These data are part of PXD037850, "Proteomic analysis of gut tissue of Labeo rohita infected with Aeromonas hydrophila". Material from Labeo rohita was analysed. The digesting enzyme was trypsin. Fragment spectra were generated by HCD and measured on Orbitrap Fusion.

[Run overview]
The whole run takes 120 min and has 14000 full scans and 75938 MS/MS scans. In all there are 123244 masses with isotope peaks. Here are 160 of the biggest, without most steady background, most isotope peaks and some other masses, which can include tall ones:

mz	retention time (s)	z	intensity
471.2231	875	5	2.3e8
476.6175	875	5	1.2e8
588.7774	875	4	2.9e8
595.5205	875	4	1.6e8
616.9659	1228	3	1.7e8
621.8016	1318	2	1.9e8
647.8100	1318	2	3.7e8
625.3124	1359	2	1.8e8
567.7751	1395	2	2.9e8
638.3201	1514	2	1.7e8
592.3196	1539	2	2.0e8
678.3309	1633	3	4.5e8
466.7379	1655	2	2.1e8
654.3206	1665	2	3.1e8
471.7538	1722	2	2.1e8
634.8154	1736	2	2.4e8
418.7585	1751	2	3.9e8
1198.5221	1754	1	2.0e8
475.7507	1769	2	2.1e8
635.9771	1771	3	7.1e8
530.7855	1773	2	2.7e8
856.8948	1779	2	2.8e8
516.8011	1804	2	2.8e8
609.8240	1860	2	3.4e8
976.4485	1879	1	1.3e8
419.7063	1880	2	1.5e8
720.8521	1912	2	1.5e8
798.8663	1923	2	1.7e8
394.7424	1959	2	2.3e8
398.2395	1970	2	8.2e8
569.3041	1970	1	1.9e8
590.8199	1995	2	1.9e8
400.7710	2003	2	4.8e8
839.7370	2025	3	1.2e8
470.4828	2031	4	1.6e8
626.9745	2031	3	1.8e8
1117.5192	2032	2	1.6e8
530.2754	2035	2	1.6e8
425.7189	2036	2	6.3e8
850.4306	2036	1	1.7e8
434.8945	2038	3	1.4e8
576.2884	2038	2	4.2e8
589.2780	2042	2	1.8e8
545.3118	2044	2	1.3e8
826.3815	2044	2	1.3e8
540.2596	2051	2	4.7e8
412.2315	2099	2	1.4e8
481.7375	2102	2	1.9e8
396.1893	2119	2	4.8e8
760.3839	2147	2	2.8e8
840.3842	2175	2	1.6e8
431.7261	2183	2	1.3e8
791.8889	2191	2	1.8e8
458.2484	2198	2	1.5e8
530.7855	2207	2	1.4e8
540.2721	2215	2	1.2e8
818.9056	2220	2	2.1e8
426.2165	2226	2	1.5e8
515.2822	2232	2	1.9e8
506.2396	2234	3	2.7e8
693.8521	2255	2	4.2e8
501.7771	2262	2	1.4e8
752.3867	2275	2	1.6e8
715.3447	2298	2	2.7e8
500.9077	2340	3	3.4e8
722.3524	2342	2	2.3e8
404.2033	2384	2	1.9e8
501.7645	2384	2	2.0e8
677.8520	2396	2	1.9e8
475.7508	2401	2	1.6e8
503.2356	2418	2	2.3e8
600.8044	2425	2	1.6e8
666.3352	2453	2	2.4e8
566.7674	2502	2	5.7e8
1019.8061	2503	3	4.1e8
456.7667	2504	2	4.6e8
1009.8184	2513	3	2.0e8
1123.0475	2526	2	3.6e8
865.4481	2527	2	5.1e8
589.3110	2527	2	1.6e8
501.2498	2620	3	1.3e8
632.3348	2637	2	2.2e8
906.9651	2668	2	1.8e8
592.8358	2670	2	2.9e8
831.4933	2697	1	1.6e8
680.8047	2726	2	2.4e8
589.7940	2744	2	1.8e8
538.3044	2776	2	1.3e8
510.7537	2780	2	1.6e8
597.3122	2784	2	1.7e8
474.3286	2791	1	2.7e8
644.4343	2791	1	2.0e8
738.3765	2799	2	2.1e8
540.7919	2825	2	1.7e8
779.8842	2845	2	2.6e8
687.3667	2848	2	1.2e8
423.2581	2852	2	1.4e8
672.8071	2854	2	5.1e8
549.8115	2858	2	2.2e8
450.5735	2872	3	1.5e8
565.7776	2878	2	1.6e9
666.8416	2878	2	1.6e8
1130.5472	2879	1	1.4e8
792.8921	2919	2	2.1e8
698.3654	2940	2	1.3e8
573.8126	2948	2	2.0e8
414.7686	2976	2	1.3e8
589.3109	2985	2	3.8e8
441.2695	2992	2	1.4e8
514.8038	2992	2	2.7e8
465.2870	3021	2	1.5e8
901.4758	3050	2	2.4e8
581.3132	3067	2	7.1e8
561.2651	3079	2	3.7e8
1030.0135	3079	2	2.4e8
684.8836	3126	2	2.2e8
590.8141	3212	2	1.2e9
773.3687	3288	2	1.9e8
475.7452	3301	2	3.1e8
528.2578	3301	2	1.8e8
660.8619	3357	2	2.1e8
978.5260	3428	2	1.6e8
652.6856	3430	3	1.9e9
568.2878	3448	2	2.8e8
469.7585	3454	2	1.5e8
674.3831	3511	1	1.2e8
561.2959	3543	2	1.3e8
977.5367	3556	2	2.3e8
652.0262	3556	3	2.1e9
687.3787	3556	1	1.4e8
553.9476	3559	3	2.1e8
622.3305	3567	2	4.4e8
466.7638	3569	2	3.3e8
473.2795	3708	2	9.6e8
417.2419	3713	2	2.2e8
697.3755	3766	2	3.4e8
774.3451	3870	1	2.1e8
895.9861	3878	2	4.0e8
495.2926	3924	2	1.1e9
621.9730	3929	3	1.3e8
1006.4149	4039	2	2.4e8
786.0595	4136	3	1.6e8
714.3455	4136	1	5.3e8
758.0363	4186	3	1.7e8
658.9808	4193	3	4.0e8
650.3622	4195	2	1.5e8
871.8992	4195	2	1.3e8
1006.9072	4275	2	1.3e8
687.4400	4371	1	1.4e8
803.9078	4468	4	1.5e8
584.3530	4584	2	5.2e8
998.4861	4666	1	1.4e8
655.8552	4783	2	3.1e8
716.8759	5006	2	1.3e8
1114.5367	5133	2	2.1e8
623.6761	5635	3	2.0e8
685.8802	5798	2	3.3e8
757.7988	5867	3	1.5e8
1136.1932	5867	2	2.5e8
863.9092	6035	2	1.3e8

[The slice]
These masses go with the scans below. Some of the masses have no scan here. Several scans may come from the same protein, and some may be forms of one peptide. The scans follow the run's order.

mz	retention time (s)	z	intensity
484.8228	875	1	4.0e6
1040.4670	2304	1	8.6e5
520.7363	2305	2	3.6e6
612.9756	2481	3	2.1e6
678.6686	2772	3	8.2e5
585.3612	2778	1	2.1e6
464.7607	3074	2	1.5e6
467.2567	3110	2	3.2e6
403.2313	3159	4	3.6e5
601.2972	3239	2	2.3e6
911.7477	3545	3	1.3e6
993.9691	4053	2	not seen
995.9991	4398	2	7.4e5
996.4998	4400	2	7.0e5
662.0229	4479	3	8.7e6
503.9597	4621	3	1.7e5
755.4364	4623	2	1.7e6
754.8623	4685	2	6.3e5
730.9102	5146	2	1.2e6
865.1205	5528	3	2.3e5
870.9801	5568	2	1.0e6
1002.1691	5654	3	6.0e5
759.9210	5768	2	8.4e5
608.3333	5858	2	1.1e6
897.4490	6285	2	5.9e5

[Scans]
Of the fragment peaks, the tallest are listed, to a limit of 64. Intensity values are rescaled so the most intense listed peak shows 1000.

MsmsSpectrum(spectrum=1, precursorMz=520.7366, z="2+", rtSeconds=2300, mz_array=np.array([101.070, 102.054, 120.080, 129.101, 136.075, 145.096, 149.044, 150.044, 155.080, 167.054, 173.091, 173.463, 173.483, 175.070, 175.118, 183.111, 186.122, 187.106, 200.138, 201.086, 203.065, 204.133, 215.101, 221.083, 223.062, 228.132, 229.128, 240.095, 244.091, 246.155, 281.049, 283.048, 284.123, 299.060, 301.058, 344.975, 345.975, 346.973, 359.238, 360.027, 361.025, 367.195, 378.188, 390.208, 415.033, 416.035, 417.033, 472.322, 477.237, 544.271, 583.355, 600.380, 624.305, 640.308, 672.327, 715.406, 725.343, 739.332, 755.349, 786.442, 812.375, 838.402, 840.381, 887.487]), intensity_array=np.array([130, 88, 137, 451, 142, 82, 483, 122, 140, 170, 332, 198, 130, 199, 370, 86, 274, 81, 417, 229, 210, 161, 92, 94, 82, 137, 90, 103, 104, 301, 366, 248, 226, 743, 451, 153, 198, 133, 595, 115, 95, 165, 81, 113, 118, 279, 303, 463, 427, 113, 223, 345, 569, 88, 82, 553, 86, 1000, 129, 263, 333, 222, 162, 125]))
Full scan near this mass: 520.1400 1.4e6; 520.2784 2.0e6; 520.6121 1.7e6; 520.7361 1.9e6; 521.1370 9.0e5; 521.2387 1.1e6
Peptide call: DSVDFSSGAR, 99%
Peak labels: [(120.080, "Imm-F"), (175.070, "a(2)"), (175.118, "y(1)"), (203.065, "b(2)"), (229.128, "y(2)-NH3"), (246.155, "y(2)"), (284.123, "b(3)-H2O"), (390.208, "y(4)"), (477.237, "y(5)"), (624.305, "y(6)"), (739.332, "y(7)"), (838.402, "y(8)")]

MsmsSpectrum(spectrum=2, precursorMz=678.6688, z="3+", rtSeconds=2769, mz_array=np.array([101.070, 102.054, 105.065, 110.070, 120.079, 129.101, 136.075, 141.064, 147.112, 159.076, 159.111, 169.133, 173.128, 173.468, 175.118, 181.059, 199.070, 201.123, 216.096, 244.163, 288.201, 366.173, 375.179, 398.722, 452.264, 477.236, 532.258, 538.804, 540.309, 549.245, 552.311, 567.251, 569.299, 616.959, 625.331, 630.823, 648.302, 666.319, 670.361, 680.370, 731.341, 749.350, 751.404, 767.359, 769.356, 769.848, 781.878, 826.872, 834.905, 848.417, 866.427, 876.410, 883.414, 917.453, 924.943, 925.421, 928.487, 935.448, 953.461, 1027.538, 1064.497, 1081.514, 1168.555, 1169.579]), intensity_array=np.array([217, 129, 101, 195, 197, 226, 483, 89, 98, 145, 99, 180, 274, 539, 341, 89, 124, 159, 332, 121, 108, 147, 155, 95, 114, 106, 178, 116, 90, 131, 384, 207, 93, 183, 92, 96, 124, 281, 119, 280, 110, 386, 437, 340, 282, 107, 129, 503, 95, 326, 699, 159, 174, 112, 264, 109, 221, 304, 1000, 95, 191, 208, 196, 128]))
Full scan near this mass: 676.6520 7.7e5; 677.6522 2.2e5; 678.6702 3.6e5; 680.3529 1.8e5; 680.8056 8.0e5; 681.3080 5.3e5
Peptide call: ETAHQVTVSQSDAQTYLR, 99%
Peak labels: [(101.070, "Imm-Q"), (102.054, "a(1)"), (110.070, "Imm-H"), (136.075, "Imm-Y"), (173.128, "int. VT-CO"), (175.118, "y(1)"), (201.123, "int. VT"), (216.096, "int. SQ"), (288.201, "y(2)"), (375.179, "b(7)-H2O 2+"), (477.236, "b(9) 2+"), (532.258, "b(10)-H2O 2+"), (549.245, "b(5)-H2O"), (552.311, "y(4)"), (567.251, "b(5)"), (648.302, "b(6)-H2O"), (666.319, "b(6)"), (680.370, "y(5)"), (749.350, "b(7)-H2O"), (751.404, "y(6)"), (767.359, "b(7)"), (848.417, "b(8)-H2O"), (866.427, "b(8)"), (935.448, "b(9)-H2O"), (953.461, "b(9)"), (1064.497, "b(10)-NH3"), (1081.514, "b(10)"), (1168.555, "b(11)")]

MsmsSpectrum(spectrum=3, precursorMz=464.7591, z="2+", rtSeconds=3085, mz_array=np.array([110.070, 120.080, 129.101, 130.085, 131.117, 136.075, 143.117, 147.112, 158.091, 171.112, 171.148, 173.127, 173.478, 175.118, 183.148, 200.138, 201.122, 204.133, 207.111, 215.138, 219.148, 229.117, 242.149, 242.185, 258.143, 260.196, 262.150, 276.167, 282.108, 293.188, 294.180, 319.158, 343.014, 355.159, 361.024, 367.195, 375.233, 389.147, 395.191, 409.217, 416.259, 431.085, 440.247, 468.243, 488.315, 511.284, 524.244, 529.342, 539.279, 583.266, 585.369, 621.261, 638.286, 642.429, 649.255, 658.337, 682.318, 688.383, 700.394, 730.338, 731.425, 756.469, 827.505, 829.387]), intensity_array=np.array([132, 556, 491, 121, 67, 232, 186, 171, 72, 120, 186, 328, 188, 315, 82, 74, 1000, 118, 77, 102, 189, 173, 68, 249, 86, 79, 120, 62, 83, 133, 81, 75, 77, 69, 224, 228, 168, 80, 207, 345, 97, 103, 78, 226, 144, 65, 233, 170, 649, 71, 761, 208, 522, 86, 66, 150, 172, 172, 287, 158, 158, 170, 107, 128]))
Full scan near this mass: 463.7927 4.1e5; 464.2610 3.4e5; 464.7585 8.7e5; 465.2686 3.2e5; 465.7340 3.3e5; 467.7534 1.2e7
Peptide call: DIDPIVTR, 99%
Peak labels: [(158.091, "y(1)-NH3"), (175.118, "y(1)"), (201.122, "a(2)"), (229.117, "b(2)"), (276.167, "y(2)"), (293.188, "y(5) 2+"), (375.233, "y(3)"), (488.315, "y(4)"), (585.369, "y(5)"), (700.394, "y(6)")]

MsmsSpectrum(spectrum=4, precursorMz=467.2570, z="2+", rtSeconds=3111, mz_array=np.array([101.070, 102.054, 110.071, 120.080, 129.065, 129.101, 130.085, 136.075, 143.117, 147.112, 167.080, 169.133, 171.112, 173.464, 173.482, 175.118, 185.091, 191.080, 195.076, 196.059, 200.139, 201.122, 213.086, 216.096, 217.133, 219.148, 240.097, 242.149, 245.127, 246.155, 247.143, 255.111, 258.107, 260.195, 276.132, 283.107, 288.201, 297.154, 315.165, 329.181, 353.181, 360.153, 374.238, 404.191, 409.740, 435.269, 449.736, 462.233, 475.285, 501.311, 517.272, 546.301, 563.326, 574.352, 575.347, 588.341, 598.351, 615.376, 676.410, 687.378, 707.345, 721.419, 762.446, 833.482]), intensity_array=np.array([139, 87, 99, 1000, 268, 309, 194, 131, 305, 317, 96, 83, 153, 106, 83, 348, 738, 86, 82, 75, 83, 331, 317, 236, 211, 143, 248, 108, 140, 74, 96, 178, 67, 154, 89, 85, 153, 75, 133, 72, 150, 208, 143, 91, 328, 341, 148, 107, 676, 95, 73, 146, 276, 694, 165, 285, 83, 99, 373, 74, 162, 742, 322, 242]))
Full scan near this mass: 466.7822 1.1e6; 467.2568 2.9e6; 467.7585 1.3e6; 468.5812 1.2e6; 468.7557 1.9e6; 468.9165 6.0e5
Peptide call: DPFVTNIK, 99%
Peak labels: [(120.080, "Imm-F"), (129.101, "y(1)-H2O"), (130.085, "y(1)-NH3"), (147.112, "y(1)"), (185.091, "a(2)"), (195.076, "b(2)-H2O"), (201.122, "int. VT"), (213.086, "b(2)"), (216.096, "int. TN"), (217.133, "int. PF-CO"), (219.148, "int. FV-CO"), (245.127, "int. PF"), (247.143, "int. FV"), (260.195, "y(2)"), (297.154, "int. VTN-H2O"), (315.165, "int. VTN"), (329.181, "int. TNI"), (360.153, "b(3)"), (374.238, "y(3)"), (409.740, "y(7) 2+"), (462.233, "int. FVTN"), (475.285, "y(4)"), (574.352, "y(5)"), (721.419, "y(6)")]

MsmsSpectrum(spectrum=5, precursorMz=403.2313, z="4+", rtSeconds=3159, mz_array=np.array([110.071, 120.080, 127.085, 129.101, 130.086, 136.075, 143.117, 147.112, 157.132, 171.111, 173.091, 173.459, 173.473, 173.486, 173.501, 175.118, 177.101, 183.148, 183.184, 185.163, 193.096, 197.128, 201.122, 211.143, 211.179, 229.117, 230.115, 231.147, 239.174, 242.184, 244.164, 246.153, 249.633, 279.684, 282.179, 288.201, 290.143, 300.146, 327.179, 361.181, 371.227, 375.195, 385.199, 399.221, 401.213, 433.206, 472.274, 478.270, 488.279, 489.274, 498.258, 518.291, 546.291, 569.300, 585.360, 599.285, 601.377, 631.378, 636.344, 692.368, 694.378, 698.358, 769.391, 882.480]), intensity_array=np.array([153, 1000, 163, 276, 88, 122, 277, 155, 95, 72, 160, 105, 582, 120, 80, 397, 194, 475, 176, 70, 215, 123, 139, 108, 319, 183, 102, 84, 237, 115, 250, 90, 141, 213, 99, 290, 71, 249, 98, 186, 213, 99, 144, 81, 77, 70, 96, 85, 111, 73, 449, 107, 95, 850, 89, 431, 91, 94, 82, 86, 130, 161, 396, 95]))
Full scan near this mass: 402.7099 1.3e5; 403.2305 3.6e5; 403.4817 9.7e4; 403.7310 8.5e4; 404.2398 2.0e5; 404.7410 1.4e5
Peptide call: LKEIFPIAVTHADR, 99%
Peak labels: [(110.071, "Imm-H"), (120.080, "Imm-F"), (175.118, "y(1)"), (242.184, "b(2)"), (282.179, "int. PIA"), (290.143, "y(2)"), (300.146, "y(5) 2+"), (327.179, "y(9) 3+"), (361.181, "y(3)"), (371.227, "b(3)"), (385.199, "y(7) 2+"), (518.291, "int. KEIF"), (599.285, "y(5)"), (631.378, "b(5)"), (698.358, "y(6)"), (769.391, "y(7)"), (882.480, "y(8)")]

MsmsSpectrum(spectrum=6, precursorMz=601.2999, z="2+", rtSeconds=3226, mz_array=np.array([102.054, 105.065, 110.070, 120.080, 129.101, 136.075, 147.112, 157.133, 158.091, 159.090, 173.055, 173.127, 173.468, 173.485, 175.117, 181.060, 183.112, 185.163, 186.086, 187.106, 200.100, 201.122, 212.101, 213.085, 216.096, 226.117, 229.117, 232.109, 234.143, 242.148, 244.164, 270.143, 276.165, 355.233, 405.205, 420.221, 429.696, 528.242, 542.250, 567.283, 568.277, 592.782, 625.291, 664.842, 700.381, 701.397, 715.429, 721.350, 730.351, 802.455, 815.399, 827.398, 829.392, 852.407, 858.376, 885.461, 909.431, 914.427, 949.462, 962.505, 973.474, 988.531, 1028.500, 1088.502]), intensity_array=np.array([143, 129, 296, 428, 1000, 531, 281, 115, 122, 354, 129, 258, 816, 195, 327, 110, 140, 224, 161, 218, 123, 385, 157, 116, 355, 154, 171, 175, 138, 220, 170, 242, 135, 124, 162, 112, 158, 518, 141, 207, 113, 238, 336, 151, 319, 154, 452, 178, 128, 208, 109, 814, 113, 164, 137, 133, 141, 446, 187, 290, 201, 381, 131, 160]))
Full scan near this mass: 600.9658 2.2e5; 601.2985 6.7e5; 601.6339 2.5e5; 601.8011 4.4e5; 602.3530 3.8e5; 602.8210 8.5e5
Peptide call: SSLSPYFTSGR, 90%
Peak labels: [(120.080, "Imm-F"), (136.075, "Imm-Y"), (158.091, "y(1)-NH3"), (175.117, "y(1)"), (270.143, "b(3)-H2O"), (420.221, "y(4)"), (567.283, "y(5)"), (592.782, "precursor-NH3 2+"), (730.351, "y(6)"), (827.398, "y(7)"), (914.427, "y(8)")]

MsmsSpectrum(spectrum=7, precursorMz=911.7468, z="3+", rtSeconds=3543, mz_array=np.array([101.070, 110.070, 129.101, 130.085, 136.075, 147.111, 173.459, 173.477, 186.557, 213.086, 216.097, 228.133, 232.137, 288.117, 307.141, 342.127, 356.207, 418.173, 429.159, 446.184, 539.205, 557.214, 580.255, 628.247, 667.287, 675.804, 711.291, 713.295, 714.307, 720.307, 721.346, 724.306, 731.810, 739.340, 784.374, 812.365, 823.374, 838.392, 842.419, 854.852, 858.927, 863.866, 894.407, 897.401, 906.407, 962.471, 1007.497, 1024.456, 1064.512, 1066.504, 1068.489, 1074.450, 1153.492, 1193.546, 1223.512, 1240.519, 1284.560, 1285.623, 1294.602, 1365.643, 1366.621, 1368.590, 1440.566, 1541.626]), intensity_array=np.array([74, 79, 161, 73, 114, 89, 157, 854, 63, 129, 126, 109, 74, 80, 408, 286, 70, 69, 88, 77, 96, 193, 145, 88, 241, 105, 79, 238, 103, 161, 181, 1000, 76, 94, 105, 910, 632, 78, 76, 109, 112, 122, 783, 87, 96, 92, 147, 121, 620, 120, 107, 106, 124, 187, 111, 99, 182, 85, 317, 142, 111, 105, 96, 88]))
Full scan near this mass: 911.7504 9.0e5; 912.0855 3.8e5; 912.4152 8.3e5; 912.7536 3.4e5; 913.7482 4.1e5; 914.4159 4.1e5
Peptide call: GSLHSAC(cam)VPDESQATEGLAVGSC(cam)IC(cam)K, 99%
Peak labels: [(101.070, "Imm-Q"), (110.070, "Imm-H"), (129.101, "y(1)-H2O"), (130.085, "y(1)-NH3"), (147.111, "y(1)"), (213.086, "int. PD"), (216.097, "int. SQ"), (228.133, "int. AVG"), (288.117, "int. TEG"), (307.141, "y(2)"), (342.127, "int. PDE"), (418.173, "int. SAC(cam)V"), (429.159, "int. PDES"), (557.214, "int. PDESQ"), (580.255, "y(4)"), (667.287, "y(5)"), (713.295, "b(7)"), (720.307, "b(14) 2+"), (724.306, "y(6)"), (784.374, "a(8)"), (812.365, "b(8)"), (823.374, "y(7)"), (854.852, "b(17)-H2O 2+"), (863.866, "b(17) 2+"), (894.407, "y(8)"), (1007.497, "y(9)"), (1024.456, "b(10)"), (1064.512, "y(10)"), (1068.489, "b(22)-H2O 2+"), (1153.492, "b(11)"), (1193.546, "y(11)"), (1240.519, "b(12)"), (1294.602, "y(12)"), (1365.643, "y(13)"), (1368.590, "b(13)")]

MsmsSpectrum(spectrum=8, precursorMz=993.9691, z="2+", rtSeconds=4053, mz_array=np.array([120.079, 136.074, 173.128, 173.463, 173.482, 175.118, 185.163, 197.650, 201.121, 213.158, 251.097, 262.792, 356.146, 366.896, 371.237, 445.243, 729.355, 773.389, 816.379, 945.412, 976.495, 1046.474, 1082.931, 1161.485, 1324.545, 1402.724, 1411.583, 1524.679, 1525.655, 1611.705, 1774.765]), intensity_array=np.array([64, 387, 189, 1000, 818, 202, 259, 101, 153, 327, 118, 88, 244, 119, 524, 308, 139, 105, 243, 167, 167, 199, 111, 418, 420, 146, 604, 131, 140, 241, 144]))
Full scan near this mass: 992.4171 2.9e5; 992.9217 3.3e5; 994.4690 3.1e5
Peptide call: LVYSLSYDTESQDDPVR, 99%
Peak labels: [(136.074, "Imm-Y"), (173.128, "int. SL-CO"), (175.118, "y(1)"), (185.163, "a(2)"), (201.121, "int. SL"), (213.158, "b(2)"), (371.237, "y(3)"), (445.243, "b(4)-H2O"), (729.355, "y(6)"), (816.379, "y(7)"), (945.412, "y(8)"), (1046.474, "y(9)"), (1161.485, "y(10)"), (1324.545, "y(11)"), (1411.583, "y(12)"), (1524.679, "y(13)"), (1611.705, "y(14)"), (1774.765, "y(15)")]

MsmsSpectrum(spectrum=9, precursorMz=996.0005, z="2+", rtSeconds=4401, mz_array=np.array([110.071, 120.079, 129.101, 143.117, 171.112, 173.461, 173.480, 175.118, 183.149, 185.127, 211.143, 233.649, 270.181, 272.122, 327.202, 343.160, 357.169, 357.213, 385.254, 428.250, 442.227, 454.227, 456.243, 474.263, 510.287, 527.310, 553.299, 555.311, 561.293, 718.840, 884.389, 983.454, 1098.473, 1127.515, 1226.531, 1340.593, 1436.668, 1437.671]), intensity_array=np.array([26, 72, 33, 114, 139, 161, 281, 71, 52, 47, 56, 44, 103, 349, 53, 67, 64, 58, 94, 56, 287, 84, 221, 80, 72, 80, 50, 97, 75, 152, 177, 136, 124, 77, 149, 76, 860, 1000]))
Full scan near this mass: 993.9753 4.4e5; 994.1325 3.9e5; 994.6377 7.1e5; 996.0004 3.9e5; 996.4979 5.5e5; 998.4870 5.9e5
Peptide call: AVVGDIPIQDVC(cam)YSPTTR, 99%
Peak labels: [(143.117, "a(2)"), (171.112, "b(2)"), (175.118, "y(1)"), (183.149, "int. IP-CO"), (211.143, "int. IP"), (270.181, "b(3)"), (272.122, "int. VGD"), (327.202, "b(4)"), (343.160, "int. QDV"), (442.227, "b(5)"), (454.227, "int. PIQD"), (456.243, "int. IQDV"), (474.263, "y(4)"), (555.311, "b(6)"), (561.293, "y(5)"), (718.840, "y(12) 2+"), (884.389, "y(7)"), (983.454, "y(8)"), (1098.473, "y(9)"), (1226.531, "y(10)"), (1436.668, "y(12)"), (1437.671, "y(12) isotope")]

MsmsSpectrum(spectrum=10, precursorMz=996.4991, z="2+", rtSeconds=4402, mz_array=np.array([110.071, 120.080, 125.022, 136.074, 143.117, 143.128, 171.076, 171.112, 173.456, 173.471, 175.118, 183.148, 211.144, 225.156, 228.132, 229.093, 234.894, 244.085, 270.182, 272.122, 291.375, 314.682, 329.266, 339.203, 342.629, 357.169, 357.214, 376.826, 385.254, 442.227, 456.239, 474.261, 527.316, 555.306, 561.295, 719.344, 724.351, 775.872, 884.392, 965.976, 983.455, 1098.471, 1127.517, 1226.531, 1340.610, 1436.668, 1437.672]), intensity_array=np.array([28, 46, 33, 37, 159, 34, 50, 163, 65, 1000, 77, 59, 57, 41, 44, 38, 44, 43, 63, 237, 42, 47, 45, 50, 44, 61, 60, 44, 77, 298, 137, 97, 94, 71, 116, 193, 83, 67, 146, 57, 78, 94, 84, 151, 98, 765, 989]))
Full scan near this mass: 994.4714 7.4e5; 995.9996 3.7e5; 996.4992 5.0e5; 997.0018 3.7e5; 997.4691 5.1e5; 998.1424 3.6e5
Peptide call: AVVGDIPIQDVC(cam)YSPTTR at M+1, 95%
Peak labels: [(136.074, "Imm-Y"), (143.117, "a(2)"), (171.112, "b(2)"), (175.118, "y(1)"), (270.182, "b(3)"), (272.122, "int. VGD"), (339.203, "int. PIQ"), (442.227, "b(5)"), (456.239, "int. IQDV"), (474.261, "y(4)"), (527.316, "a(6)"), (555.306, "b(6)"), (561.295, "y(5)"), (724.351, "y(6)"), (884.392, "y(7)"), (983.455, "y(8)"), (1098.471, "y(9)"), (1226.531, "y(10)"), (1436.668, "y(12)"), (1437.672, "y(12) isotope")]

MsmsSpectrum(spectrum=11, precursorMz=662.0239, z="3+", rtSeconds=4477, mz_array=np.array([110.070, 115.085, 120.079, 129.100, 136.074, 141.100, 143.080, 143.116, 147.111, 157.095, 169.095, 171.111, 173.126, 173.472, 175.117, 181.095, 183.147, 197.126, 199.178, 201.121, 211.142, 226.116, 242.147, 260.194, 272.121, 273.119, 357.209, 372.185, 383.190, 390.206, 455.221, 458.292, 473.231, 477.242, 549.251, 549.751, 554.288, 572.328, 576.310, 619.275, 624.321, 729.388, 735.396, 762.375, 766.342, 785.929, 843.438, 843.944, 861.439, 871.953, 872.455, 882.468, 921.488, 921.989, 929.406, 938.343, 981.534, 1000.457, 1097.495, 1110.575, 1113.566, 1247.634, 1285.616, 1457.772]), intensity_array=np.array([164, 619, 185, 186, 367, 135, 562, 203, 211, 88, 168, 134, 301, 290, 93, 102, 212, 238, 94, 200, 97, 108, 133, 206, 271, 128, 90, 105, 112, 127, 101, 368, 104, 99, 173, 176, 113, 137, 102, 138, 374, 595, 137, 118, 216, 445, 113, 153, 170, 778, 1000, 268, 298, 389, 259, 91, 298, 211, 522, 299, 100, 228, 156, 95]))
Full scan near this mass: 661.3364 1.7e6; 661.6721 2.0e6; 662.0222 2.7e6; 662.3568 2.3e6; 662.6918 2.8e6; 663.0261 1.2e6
Peptide call: AAVGDLPIHEVFYNPTIK, 99%
Peak labels: [(110.070, "Imm-H"), (115.085, "a(2)"), (120.079, "Imm-F"), (129.100, "y(1)-H2O"), (136.074, "Imm-Y"), (143.080, "b(2)"), (143.116, "int. AV-CO"), (147.111, "y(1)"), (157.095, "int. VG"), (171.111, "int. AV"), (183.147, "int. LP-CO"), (211.142, "int. LP"), (242.147, "b(3)"), (260.194, "y(2)"), (272.121, "int. VGD"), (383.190, "int. GDLP"), (458.292, "y(4)"), (477.242, "int. PIHE"), (572.328, "y(5)"), (576.310, "int. PIHEV"), (624.321, "y(10) 2+"), (729.388, "y(12) 2+"), (735.396, "y(6)"), (785.929, "y(13) 2+"), (843.438, "y(14) 2+"), (843.944, "y(14) 2+ isotope"), (871.953, "y(15) 2+"), (872.455, "y(15) 2+ isotope"), (882.468, "y(7)"), (921.488, "y(16) 2+"), (921.989, "y(16) 2+ isotope"), (981.534, "y(8)"), (1110.575, "y(9)"), (1247.634, "y(10)"), (1457.772, "y(12)")]
Apparently also in the isolation window: TVSNAVITVPAYFNDSQR/3 at m/z 661.34, with y(1) 175.117, b(2) 201.121, y(3) 390.206, b(5) 473.231, y(5) 619.275, y(6) 766.342, y(7) 929.406, y(9) 1097.495

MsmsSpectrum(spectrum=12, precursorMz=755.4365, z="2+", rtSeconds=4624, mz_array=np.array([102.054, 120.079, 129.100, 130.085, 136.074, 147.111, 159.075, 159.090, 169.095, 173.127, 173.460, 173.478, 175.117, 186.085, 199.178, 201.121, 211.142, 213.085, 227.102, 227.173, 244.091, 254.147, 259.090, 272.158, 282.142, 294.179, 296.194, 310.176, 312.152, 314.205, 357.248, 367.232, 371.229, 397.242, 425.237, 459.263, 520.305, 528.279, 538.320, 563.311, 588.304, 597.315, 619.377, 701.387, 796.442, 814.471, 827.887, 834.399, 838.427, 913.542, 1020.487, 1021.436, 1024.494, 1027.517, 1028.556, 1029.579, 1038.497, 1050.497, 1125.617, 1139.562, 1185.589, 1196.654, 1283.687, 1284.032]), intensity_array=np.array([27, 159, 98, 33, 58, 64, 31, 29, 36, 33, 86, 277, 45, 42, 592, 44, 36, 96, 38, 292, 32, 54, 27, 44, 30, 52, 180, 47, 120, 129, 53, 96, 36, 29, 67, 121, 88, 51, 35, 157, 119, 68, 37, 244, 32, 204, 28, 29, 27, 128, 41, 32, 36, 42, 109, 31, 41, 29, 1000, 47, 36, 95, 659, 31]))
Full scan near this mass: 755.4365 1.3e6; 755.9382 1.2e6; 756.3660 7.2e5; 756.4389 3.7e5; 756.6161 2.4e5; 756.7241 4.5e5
Peptide call: IISAPDVIIEGGGLR, 99%
Peak labels: [(102.054, "Imm-E"), (159.075, "int. SA"), (169.095, "int. AP"), (173.127, "int. IS-CO"), (175.117, "y(1)"), (199.178, "a(2)"), (201.121, "int. IS"), (213.085, "int. PD"), (227.173, "b(2)"), (244.091, "int. EGG"), (254.147, "int. ISA-H2O"), (272.158, "int. ISA"), (296.194, "b(3)-H2O"), (312.152, "int. PDV"), (314.205, "b(3)"), (367.232, "b(4)-H2O"), (425.237, "int. PDVI"), (459.263, "y(5)"), (538.320, "int. PDVII"), (563.311, "y(11) 2+"), (588.304, "y(6)"), (597.315, "b(6)"), (701.387, "y(7)"), (814.471, "y(8)"), (913.542, "y(9)"), (1028.556, "y(10)"), (1125.617, "y(11)"), (1196.654, "y(12)"), (1283.687, "y(13)")]

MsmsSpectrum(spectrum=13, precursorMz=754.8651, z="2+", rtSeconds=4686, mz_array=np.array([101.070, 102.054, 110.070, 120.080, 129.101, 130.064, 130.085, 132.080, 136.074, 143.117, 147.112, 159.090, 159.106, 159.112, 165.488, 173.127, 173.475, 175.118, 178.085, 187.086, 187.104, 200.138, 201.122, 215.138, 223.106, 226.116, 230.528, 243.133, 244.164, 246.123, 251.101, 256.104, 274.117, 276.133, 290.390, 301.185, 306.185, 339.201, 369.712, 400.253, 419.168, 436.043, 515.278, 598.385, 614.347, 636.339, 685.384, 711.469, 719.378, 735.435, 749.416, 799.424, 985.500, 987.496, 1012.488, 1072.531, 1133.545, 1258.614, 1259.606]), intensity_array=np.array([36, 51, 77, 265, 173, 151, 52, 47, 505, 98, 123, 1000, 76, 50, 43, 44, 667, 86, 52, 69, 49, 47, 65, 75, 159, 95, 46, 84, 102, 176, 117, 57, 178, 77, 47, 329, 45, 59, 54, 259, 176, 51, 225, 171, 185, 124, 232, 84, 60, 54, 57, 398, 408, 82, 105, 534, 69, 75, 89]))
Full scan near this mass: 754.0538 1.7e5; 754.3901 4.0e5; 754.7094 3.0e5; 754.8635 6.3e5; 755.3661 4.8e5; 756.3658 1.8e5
Peptide call: YSWSWNAVDVGPK, 99%
Peak labels: [(129.101, "y(1)-H2O"), (130.085, "y(1)-NH3"), (136.074, "Imm-Y"), (147.112, "y(1)"), (159.090, "Imm-W"), (223.106, "a(2)"), (244.164, "y(2)"), (246.123, "int. SW-CO"), (251.101, "b(2)"), (256.104, "int. SW-H2O"), (274.117, "int. SW"), (301.185, "y(3)"), (400.253, "y(4)"), (419.168, "b(3)-H2O"), (515.278, "y(5)"), (614.347, "y(6)"), (685.384, "y(7)"), (799.424, "y(8)"), (985.500, "y(9)"), (1072.531, "y(10)"), (1258.614, "y(11)")]

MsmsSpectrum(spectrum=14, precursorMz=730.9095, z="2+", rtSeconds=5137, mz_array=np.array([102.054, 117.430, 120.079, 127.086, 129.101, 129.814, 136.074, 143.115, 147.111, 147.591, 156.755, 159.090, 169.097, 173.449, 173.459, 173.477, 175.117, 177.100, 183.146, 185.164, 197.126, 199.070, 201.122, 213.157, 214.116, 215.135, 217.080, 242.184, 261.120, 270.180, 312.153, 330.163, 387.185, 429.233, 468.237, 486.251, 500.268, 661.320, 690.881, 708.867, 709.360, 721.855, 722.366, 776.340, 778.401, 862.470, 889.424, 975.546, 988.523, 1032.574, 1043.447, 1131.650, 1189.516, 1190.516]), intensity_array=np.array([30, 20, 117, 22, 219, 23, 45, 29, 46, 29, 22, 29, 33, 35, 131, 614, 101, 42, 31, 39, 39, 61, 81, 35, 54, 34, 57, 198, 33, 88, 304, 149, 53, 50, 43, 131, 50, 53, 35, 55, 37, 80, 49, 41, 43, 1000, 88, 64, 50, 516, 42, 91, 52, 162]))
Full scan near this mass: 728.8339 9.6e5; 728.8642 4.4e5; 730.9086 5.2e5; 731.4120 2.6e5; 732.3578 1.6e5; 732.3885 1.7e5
Peptide call: DTLVGIPTYVLNR, 99%
Peak labels: [(136.074, "Imm-Y"), (175.117, "y(1)"), (185.164, "int. LV-CO"), (197.126, "int. TL-H2O"), (199.070, "b(2)-H2O"), (213.157, "int. LV"), (215.135, "int. TL"), (217.080, "b(2)"), (270.180, "int. LVG"), (312.153, "b(3)-H2O"), (330.163, "b(3)"), (429.233, "b(4)"), (468.237, "b(5)-H2O"), (486.251, "b(5)"), (862.470, "y(7)"), (975.546, "y(8)"), (1032.574, "y(9)"), (1131.650, "y(10)")]

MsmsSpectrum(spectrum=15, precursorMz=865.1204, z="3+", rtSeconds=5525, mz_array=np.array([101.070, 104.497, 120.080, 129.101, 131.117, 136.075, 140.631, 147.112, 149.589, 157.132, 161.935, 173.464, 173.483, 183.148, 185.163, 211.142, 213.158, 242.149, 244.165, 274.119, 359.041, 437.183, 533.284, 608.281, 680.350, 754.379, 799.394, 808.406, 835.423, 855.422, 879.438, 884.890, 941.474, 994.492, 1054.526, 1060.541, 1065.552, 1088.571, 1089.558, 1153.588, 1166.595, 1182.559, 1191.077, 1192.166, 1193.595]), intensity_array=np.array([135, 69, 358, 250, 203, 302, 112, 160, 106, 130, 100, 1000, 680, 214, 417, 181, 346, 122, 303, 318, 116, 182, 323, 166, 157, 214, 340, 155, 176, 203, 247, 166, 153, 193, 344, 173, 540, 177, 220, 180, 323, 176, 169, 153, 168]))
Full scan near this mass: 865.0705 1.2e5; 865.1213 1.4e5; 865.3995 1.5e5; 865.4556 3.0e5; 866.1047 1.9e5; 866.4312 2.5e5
Peptide call: LVEEIDKNFPLETPITYEALMK, 90%
Peak labels: [(120.080, "Imm-F"), (129.101, "y(1)-H2O"), (136.075, "Imm-Y"), (147.112, "y(1)"), (185.163, "a(2)"), (213.158, "b(2)"), (533.284, "y(9) 2+"), (754.379, "y(6)"), (855.422, "y(7)"), (941.474, "b(8)"), (1065.552, "y(9)"), (1088.571, "b(9)"), (1166.595, "y(10)"), (1182.559, "y(20)-NH3 2+"), (1191.077, "y(20) 2+")]

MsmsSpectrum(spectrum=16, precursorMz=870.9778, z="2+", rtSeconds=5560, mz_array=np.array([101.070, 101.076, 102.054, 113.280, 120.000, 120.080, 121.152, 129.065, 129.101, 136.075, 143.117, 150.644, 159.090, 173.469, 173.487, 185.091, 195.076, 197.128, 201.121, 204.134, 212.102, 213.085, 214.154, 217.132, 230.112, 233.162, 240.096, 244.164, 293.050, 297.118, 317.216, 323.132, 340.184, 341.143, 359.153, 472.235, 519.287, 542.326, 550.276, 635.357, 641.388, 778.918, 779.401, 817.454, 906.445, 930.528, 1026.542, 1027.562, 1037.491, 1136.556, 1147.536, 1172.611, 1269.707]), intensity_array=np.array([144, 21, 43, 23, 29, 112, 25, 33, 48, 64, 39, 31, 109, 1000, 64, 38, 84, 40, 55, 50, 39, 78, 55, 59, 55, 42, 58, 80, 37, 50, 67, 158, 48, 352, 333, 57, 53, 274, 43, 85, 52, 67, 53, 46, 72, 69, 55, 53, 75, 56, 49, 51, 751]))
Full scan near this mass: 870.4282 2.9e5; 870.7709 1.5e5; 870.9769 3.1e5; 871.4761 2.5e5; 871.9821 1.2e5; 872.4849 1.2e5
Peptide call: ETQIPLELNAIFQPK, 90%
Peak labels: [(101.070, "Imm-Q"), (102.054, "a(1)"), (120.080, "Imm-F"), (129.101, "y(1)-H2O"), (213.085, "b(2)-H2O"), (244.164, "y(2)"), (340.184, "int. PLE"), (341.143, "b(3)-H2O"), (359.153, "b(3)"), (472.235, "b(4)"), (519.287, "y(4)"), (635.357, "y(11) 2+"), (817.454, "y(7)"), (930.528, "y(8)"), (1269.707, "y(11)")]

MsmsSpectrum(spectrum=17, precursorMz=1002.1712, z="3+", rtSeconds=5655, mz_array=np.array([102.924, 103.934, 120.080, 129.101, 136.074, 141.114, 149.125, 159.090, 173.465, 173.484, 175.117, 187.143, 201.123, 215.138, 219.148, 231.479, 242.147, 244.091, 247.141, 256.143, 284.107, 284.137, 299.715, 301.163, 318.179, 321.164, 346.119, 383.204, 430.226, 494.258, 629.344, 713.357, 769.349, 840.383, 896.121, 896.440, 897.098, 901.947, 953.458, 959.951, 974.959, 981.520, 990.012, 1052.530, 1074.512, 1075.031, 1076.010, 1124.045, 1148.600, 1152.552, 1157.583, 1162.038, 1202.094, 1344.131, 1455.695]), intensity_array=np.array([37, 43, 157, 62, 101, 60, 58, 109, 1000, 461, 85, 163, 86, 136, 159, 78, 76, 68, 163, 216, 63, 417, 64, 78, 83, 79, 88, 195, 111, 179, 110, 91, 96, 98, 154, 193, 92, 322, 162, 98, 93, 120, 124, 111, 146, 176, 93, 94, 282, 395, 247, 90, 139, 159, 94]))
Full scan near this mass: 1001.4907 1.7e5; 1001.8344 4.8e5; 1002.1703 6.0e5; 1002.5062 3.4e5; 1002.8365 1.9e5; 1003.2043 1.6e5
Peptide call: VFAPWVGVTEDPVTGSAHTVLAGYWSEK at M+1, 90%
Peak labels: [(120.080, "Imm-F"), (129.101, "y(1)-H2O"), (136.074, "Imm-Y"), (159.090, "Imm-W"), (219.148, "a(2)"), (242.147, "int. LAG"), (247.141, "b(2)"), (318.179, "b(3)"), (346.119, "int. TED"), (383.204, "int. PWV"), (769.349, "y(6)"), (840.383, "y(7)"), (901.947, "y(17) 2+"), (953.458, "y(8)"), (1052.530, "y(9)"), (1074.512, "y(20) 2+"), (1124.045, "y(21) 2+"), (1152.552, "y(22) 2+"), (1202.094, "y(23) 2+")]

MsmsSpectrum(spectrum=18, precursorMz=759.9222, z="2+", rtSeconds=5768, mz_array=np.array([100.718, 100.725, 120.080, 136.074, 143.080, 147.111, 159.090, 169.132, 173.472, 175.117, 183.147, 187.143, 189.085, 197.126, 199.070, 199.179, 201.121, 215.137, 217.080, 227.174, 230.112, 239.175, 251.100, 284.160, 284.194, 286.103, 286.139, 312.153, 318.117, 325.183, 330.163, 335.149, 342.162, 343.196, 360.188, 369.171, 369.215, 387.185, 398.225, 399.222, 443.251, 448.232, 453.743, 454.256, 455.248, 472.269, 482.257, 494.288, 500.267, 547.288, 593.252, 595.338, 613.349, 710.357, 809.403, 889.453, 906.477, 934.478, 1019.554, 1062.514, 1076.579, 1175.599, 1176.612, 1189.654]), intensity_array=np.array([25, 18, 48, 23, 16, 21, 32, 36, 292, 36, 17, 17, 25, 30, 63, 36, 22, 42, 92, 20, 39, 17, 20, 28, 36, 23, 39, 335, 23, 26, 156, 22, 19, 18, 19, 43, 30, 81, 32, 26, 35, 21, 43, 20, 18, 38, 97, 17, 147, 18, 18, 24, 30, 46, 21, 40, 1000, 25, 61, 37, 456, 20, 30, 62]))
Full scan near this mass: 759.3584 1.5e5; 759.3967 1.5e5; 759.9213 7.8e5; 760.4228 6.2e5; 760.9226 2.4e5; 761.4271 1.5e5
Peptide call: DTLIGIPVYVLC(cam)R, 99%
Peak labels: [(136.074, "Imm-Y"), (169.132, "int. PV-CO"), (175.117, "y(1)"), (187.143, "int. TL-CO"), (189.085, "a(2)"), (197.126, "int. PV"), (199.070, "b(2)-H2O"), (199.179, "int. LI-CO"), (215.137, "int. TL"), (217.080, "b(2)"), (227.174, "int. LI"), (284.194, "int. LIG"), (312.153, "b(3)-H2O"), (318.117, "y(2)-NH3"), (330.163, "b(3)"), (335.149, "y(2)"), (360.188, "int. PVY"), (443.251, "b(4)"), (448.232, "y(3)"), (453.743, "y(7) 2+"), (472.269, "a(5)"), (482.257, "b(5)-H2O"), (500.267, "b(5)"), (595.338, "y(10) 2+"), (613.349, "b(6)"), (710.357, "y(5)"), (889.453, "y(7)-NH3"), (906.477, "y(7)"), (1019.554, "y(8)"), (1076.579, "y(9)"), (1189.654, "y(10)")]

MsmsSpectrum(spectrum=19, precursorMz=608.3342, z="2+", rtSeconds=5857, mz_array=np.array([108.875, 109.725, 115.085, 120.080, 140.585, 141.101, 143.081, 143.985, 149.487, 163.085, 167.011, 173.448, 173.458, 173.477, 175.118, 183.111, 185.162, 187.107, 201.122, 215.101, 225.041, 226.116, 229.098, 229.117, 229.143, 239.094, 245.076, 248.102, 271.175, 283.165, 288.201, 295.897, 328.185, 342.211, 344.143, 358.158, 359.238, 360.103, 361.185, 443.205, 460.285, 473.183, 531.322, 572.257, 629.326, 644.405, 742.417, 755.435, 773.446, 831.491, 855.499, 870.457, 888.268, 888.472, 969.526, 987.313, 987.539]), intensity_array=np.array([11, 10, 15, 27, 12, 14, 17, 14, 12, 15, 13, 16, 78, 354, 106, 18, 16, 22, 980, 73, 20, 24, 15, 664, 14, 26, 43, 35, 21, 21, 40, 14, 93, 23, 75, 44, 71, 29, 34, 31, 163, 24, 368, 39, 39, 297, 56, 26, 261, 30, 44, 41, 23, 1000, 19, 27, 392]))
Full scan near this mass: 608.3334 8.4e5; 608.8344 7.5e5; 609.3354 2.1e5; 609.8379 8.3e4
Peptide call: DLVDELATALR, 99%
Peak labels: [(175.118, "y(1)"), (187.107, "int. VD-CO"), (201.122, "a(2)"), (215.101, "int. VD"), (229.117, "b(2)"), (245.076, "int. DE"), (271.175, "y(2)-NH3"), (288.201, "y(2)"), (328.185, "b(3)"), (342.211, "y(3)-NH3"), (344.143, "int. VDE"), (358.158, "int. DEL"), (359.238, "y(3)"), (460.285, "y(4)"), (531.322, "y(5)"), (572.257, "b(5)"), (644.405, "y(6)"), (755.435, "y(7)-H2O"), (773.446, "y(7)"), (870.457, "y(8)-H2O"), (888.472, "y(8)"), (969.526, "y(9)-H2O"), (987.539, "y(9)")]

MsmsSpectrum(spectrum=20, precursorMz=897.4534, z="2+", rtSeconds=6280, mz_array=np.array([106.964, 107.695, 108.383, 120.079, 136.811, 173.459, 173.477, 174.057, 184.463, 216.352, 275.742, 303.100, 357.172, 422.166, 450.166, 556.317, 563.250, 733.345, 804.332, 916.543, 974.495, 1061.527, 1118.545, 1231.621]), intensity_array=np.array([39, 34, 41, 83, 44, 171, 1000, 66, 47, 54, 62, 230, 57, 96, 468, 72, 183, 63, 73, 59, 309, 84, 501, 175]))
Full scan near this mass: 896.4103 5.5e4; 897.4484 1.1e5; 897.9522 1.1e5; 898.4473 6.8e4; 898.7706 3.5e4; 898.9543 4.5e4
Peptide call: (ac)-MEFLIGSPFSSPVGQR, 90%
Peak labels: [(120.079, "Imm-F"), (174.057, "b(1)"), (303.100, "b(2)"), (422.166, "a(3)"), (450.166, "b(3)"), (556.317, "y(5)"), (563.250, "b(4)"), (733.345, "b(6)"), (974.495, "y(9)"), (1061.527, "y(10)"), (1118.545, "y(11)"), (1231.621, "y(12)")]

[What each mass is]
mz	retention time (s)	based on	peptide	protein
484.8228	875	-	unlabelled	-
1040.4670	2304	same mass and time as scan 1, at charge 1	DSVDFSSGAR	Phenazine biosynthesis-like domain-containing (A0A498NBI7)
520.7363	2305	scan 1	DSVDFSSGAR	Phenazine biosynthesis-like domain-containing (A0A498NBI7)
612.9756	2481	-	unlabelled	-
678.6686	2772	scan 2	ETAHQVTVSQSDAQTYLR	Laminin subunit alpha-2 (A0A498LL75)
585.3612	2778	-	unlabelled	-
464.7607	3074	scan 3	DIDPIVTR	Laminin subunit alpha-2 (A0A498LL75)
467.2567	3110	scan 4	DPFVTNIK	unspecific monooxygenase (A0A498M8C2)
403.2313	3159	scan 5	LKEIFPIAVTHADR	unspecific monooxygenase (A0A498M8C2)
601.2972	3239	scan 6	SSLSPYFTSGR	unspecific monooxygenase (A0A498M8C2)
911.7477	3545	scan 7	GSLHSAC(cam)VPDESQATEGLAVGSC(cam)IC(cam)K	Laminin subunit alpha-2 (A0A498LL75)
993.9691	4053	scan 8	LVYSLSYDTESQDDPVR	Laminin subunit alpha-2 (A0A498LL75)
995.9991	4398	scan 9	AVVGDIPIQDVC(cam)YSPTTR	a variant or close relative of Phenazine biosynthesis-like domain-containing (A0A498NBI7)
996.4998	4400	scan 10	AVVGDIPIQDVC(cam)YSPTTR at M+1	a variant or close relative of Phenazine biosynthesis-like domain-containing (A0A498NBI7)
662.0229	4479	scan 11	AAVGDLPIHEVFYNPTIK	Phenazine biosynthesis-like domain-containing (A0A498NBI7)
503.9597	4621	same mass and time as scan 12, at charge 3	IISAPDVIIEGGGLR	Laminin subunit alpha-2 (A0A498LL75)
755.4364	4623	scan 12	IISAPDVIIEGGGLR	Laminin subunit alpha-2 (A0A498LL75)
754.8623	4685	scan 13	YSWSWNAVDVGPK	Alpha-L-fucosidase (A0A498NQ43)
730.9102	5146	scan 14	DTLVGIPTYVLNR	unspecific monooxygenase (A0A498M8C2)
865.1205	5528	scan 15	LVEEIDKNFPLETPITYEALMK	unspecific monooxygenase (A0A498M8C2)
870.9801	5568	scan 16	ETQIPLELNAIFQPK	unspecific monooxygenase (A0A498M8C2)
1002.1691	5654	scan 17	VFAPWVGVTEDPVTGSAHTVLAGYWSEK at M+1	Phenazine biosynthesis-like domain-containing (A0A498NBI7)
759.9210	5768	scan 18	DTLIGIPVYVLC(cam)R	unspecific monooxygenase (A0A498M8C2)
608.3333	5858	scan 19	DLVDELATALR	Alpha-L-fucosidase (A0A498NQ43)
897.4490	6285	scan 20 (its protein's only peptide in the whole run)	(ac)-MEFLIGSPFSSPVGQR	Target of Myb 1-like isoform X1 (A0A498NL76) (rests on one peptide)

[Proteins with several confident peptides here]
- Scans 1, 9, 10, 11 and 17: 4 peptides of Phenazine biosynthesis-like domain-containing (ROHU_005215, A0A498NBI7) or of its close relatives.
- Scans 2, 3, 7, 8 and 12: 5 peptides of Laminin subunit alpha-2 (ROHU_012453, A0A498LL75). These scans cover residues 217-224, 372-397, 466-483 and 506-537 of its 706 residues.
- Scans 4, 5, 6, 14, 15, 16 and 18: 7 peptides of unspecific monooxygenase (ROHU_027731, A0A498M8C2). These scans cover residues 108-118, 252-264, 475-488, 533-540, 807-821, 1480-1501 and 1540-1552 of its 1649 residues.
- Scans 13 and 19: 2 peptides of Alpha-L-fucosidase (ROHU_015258, A0A498NQ43). These scans cover residues 133-145 and 147-157 of its 453 residues.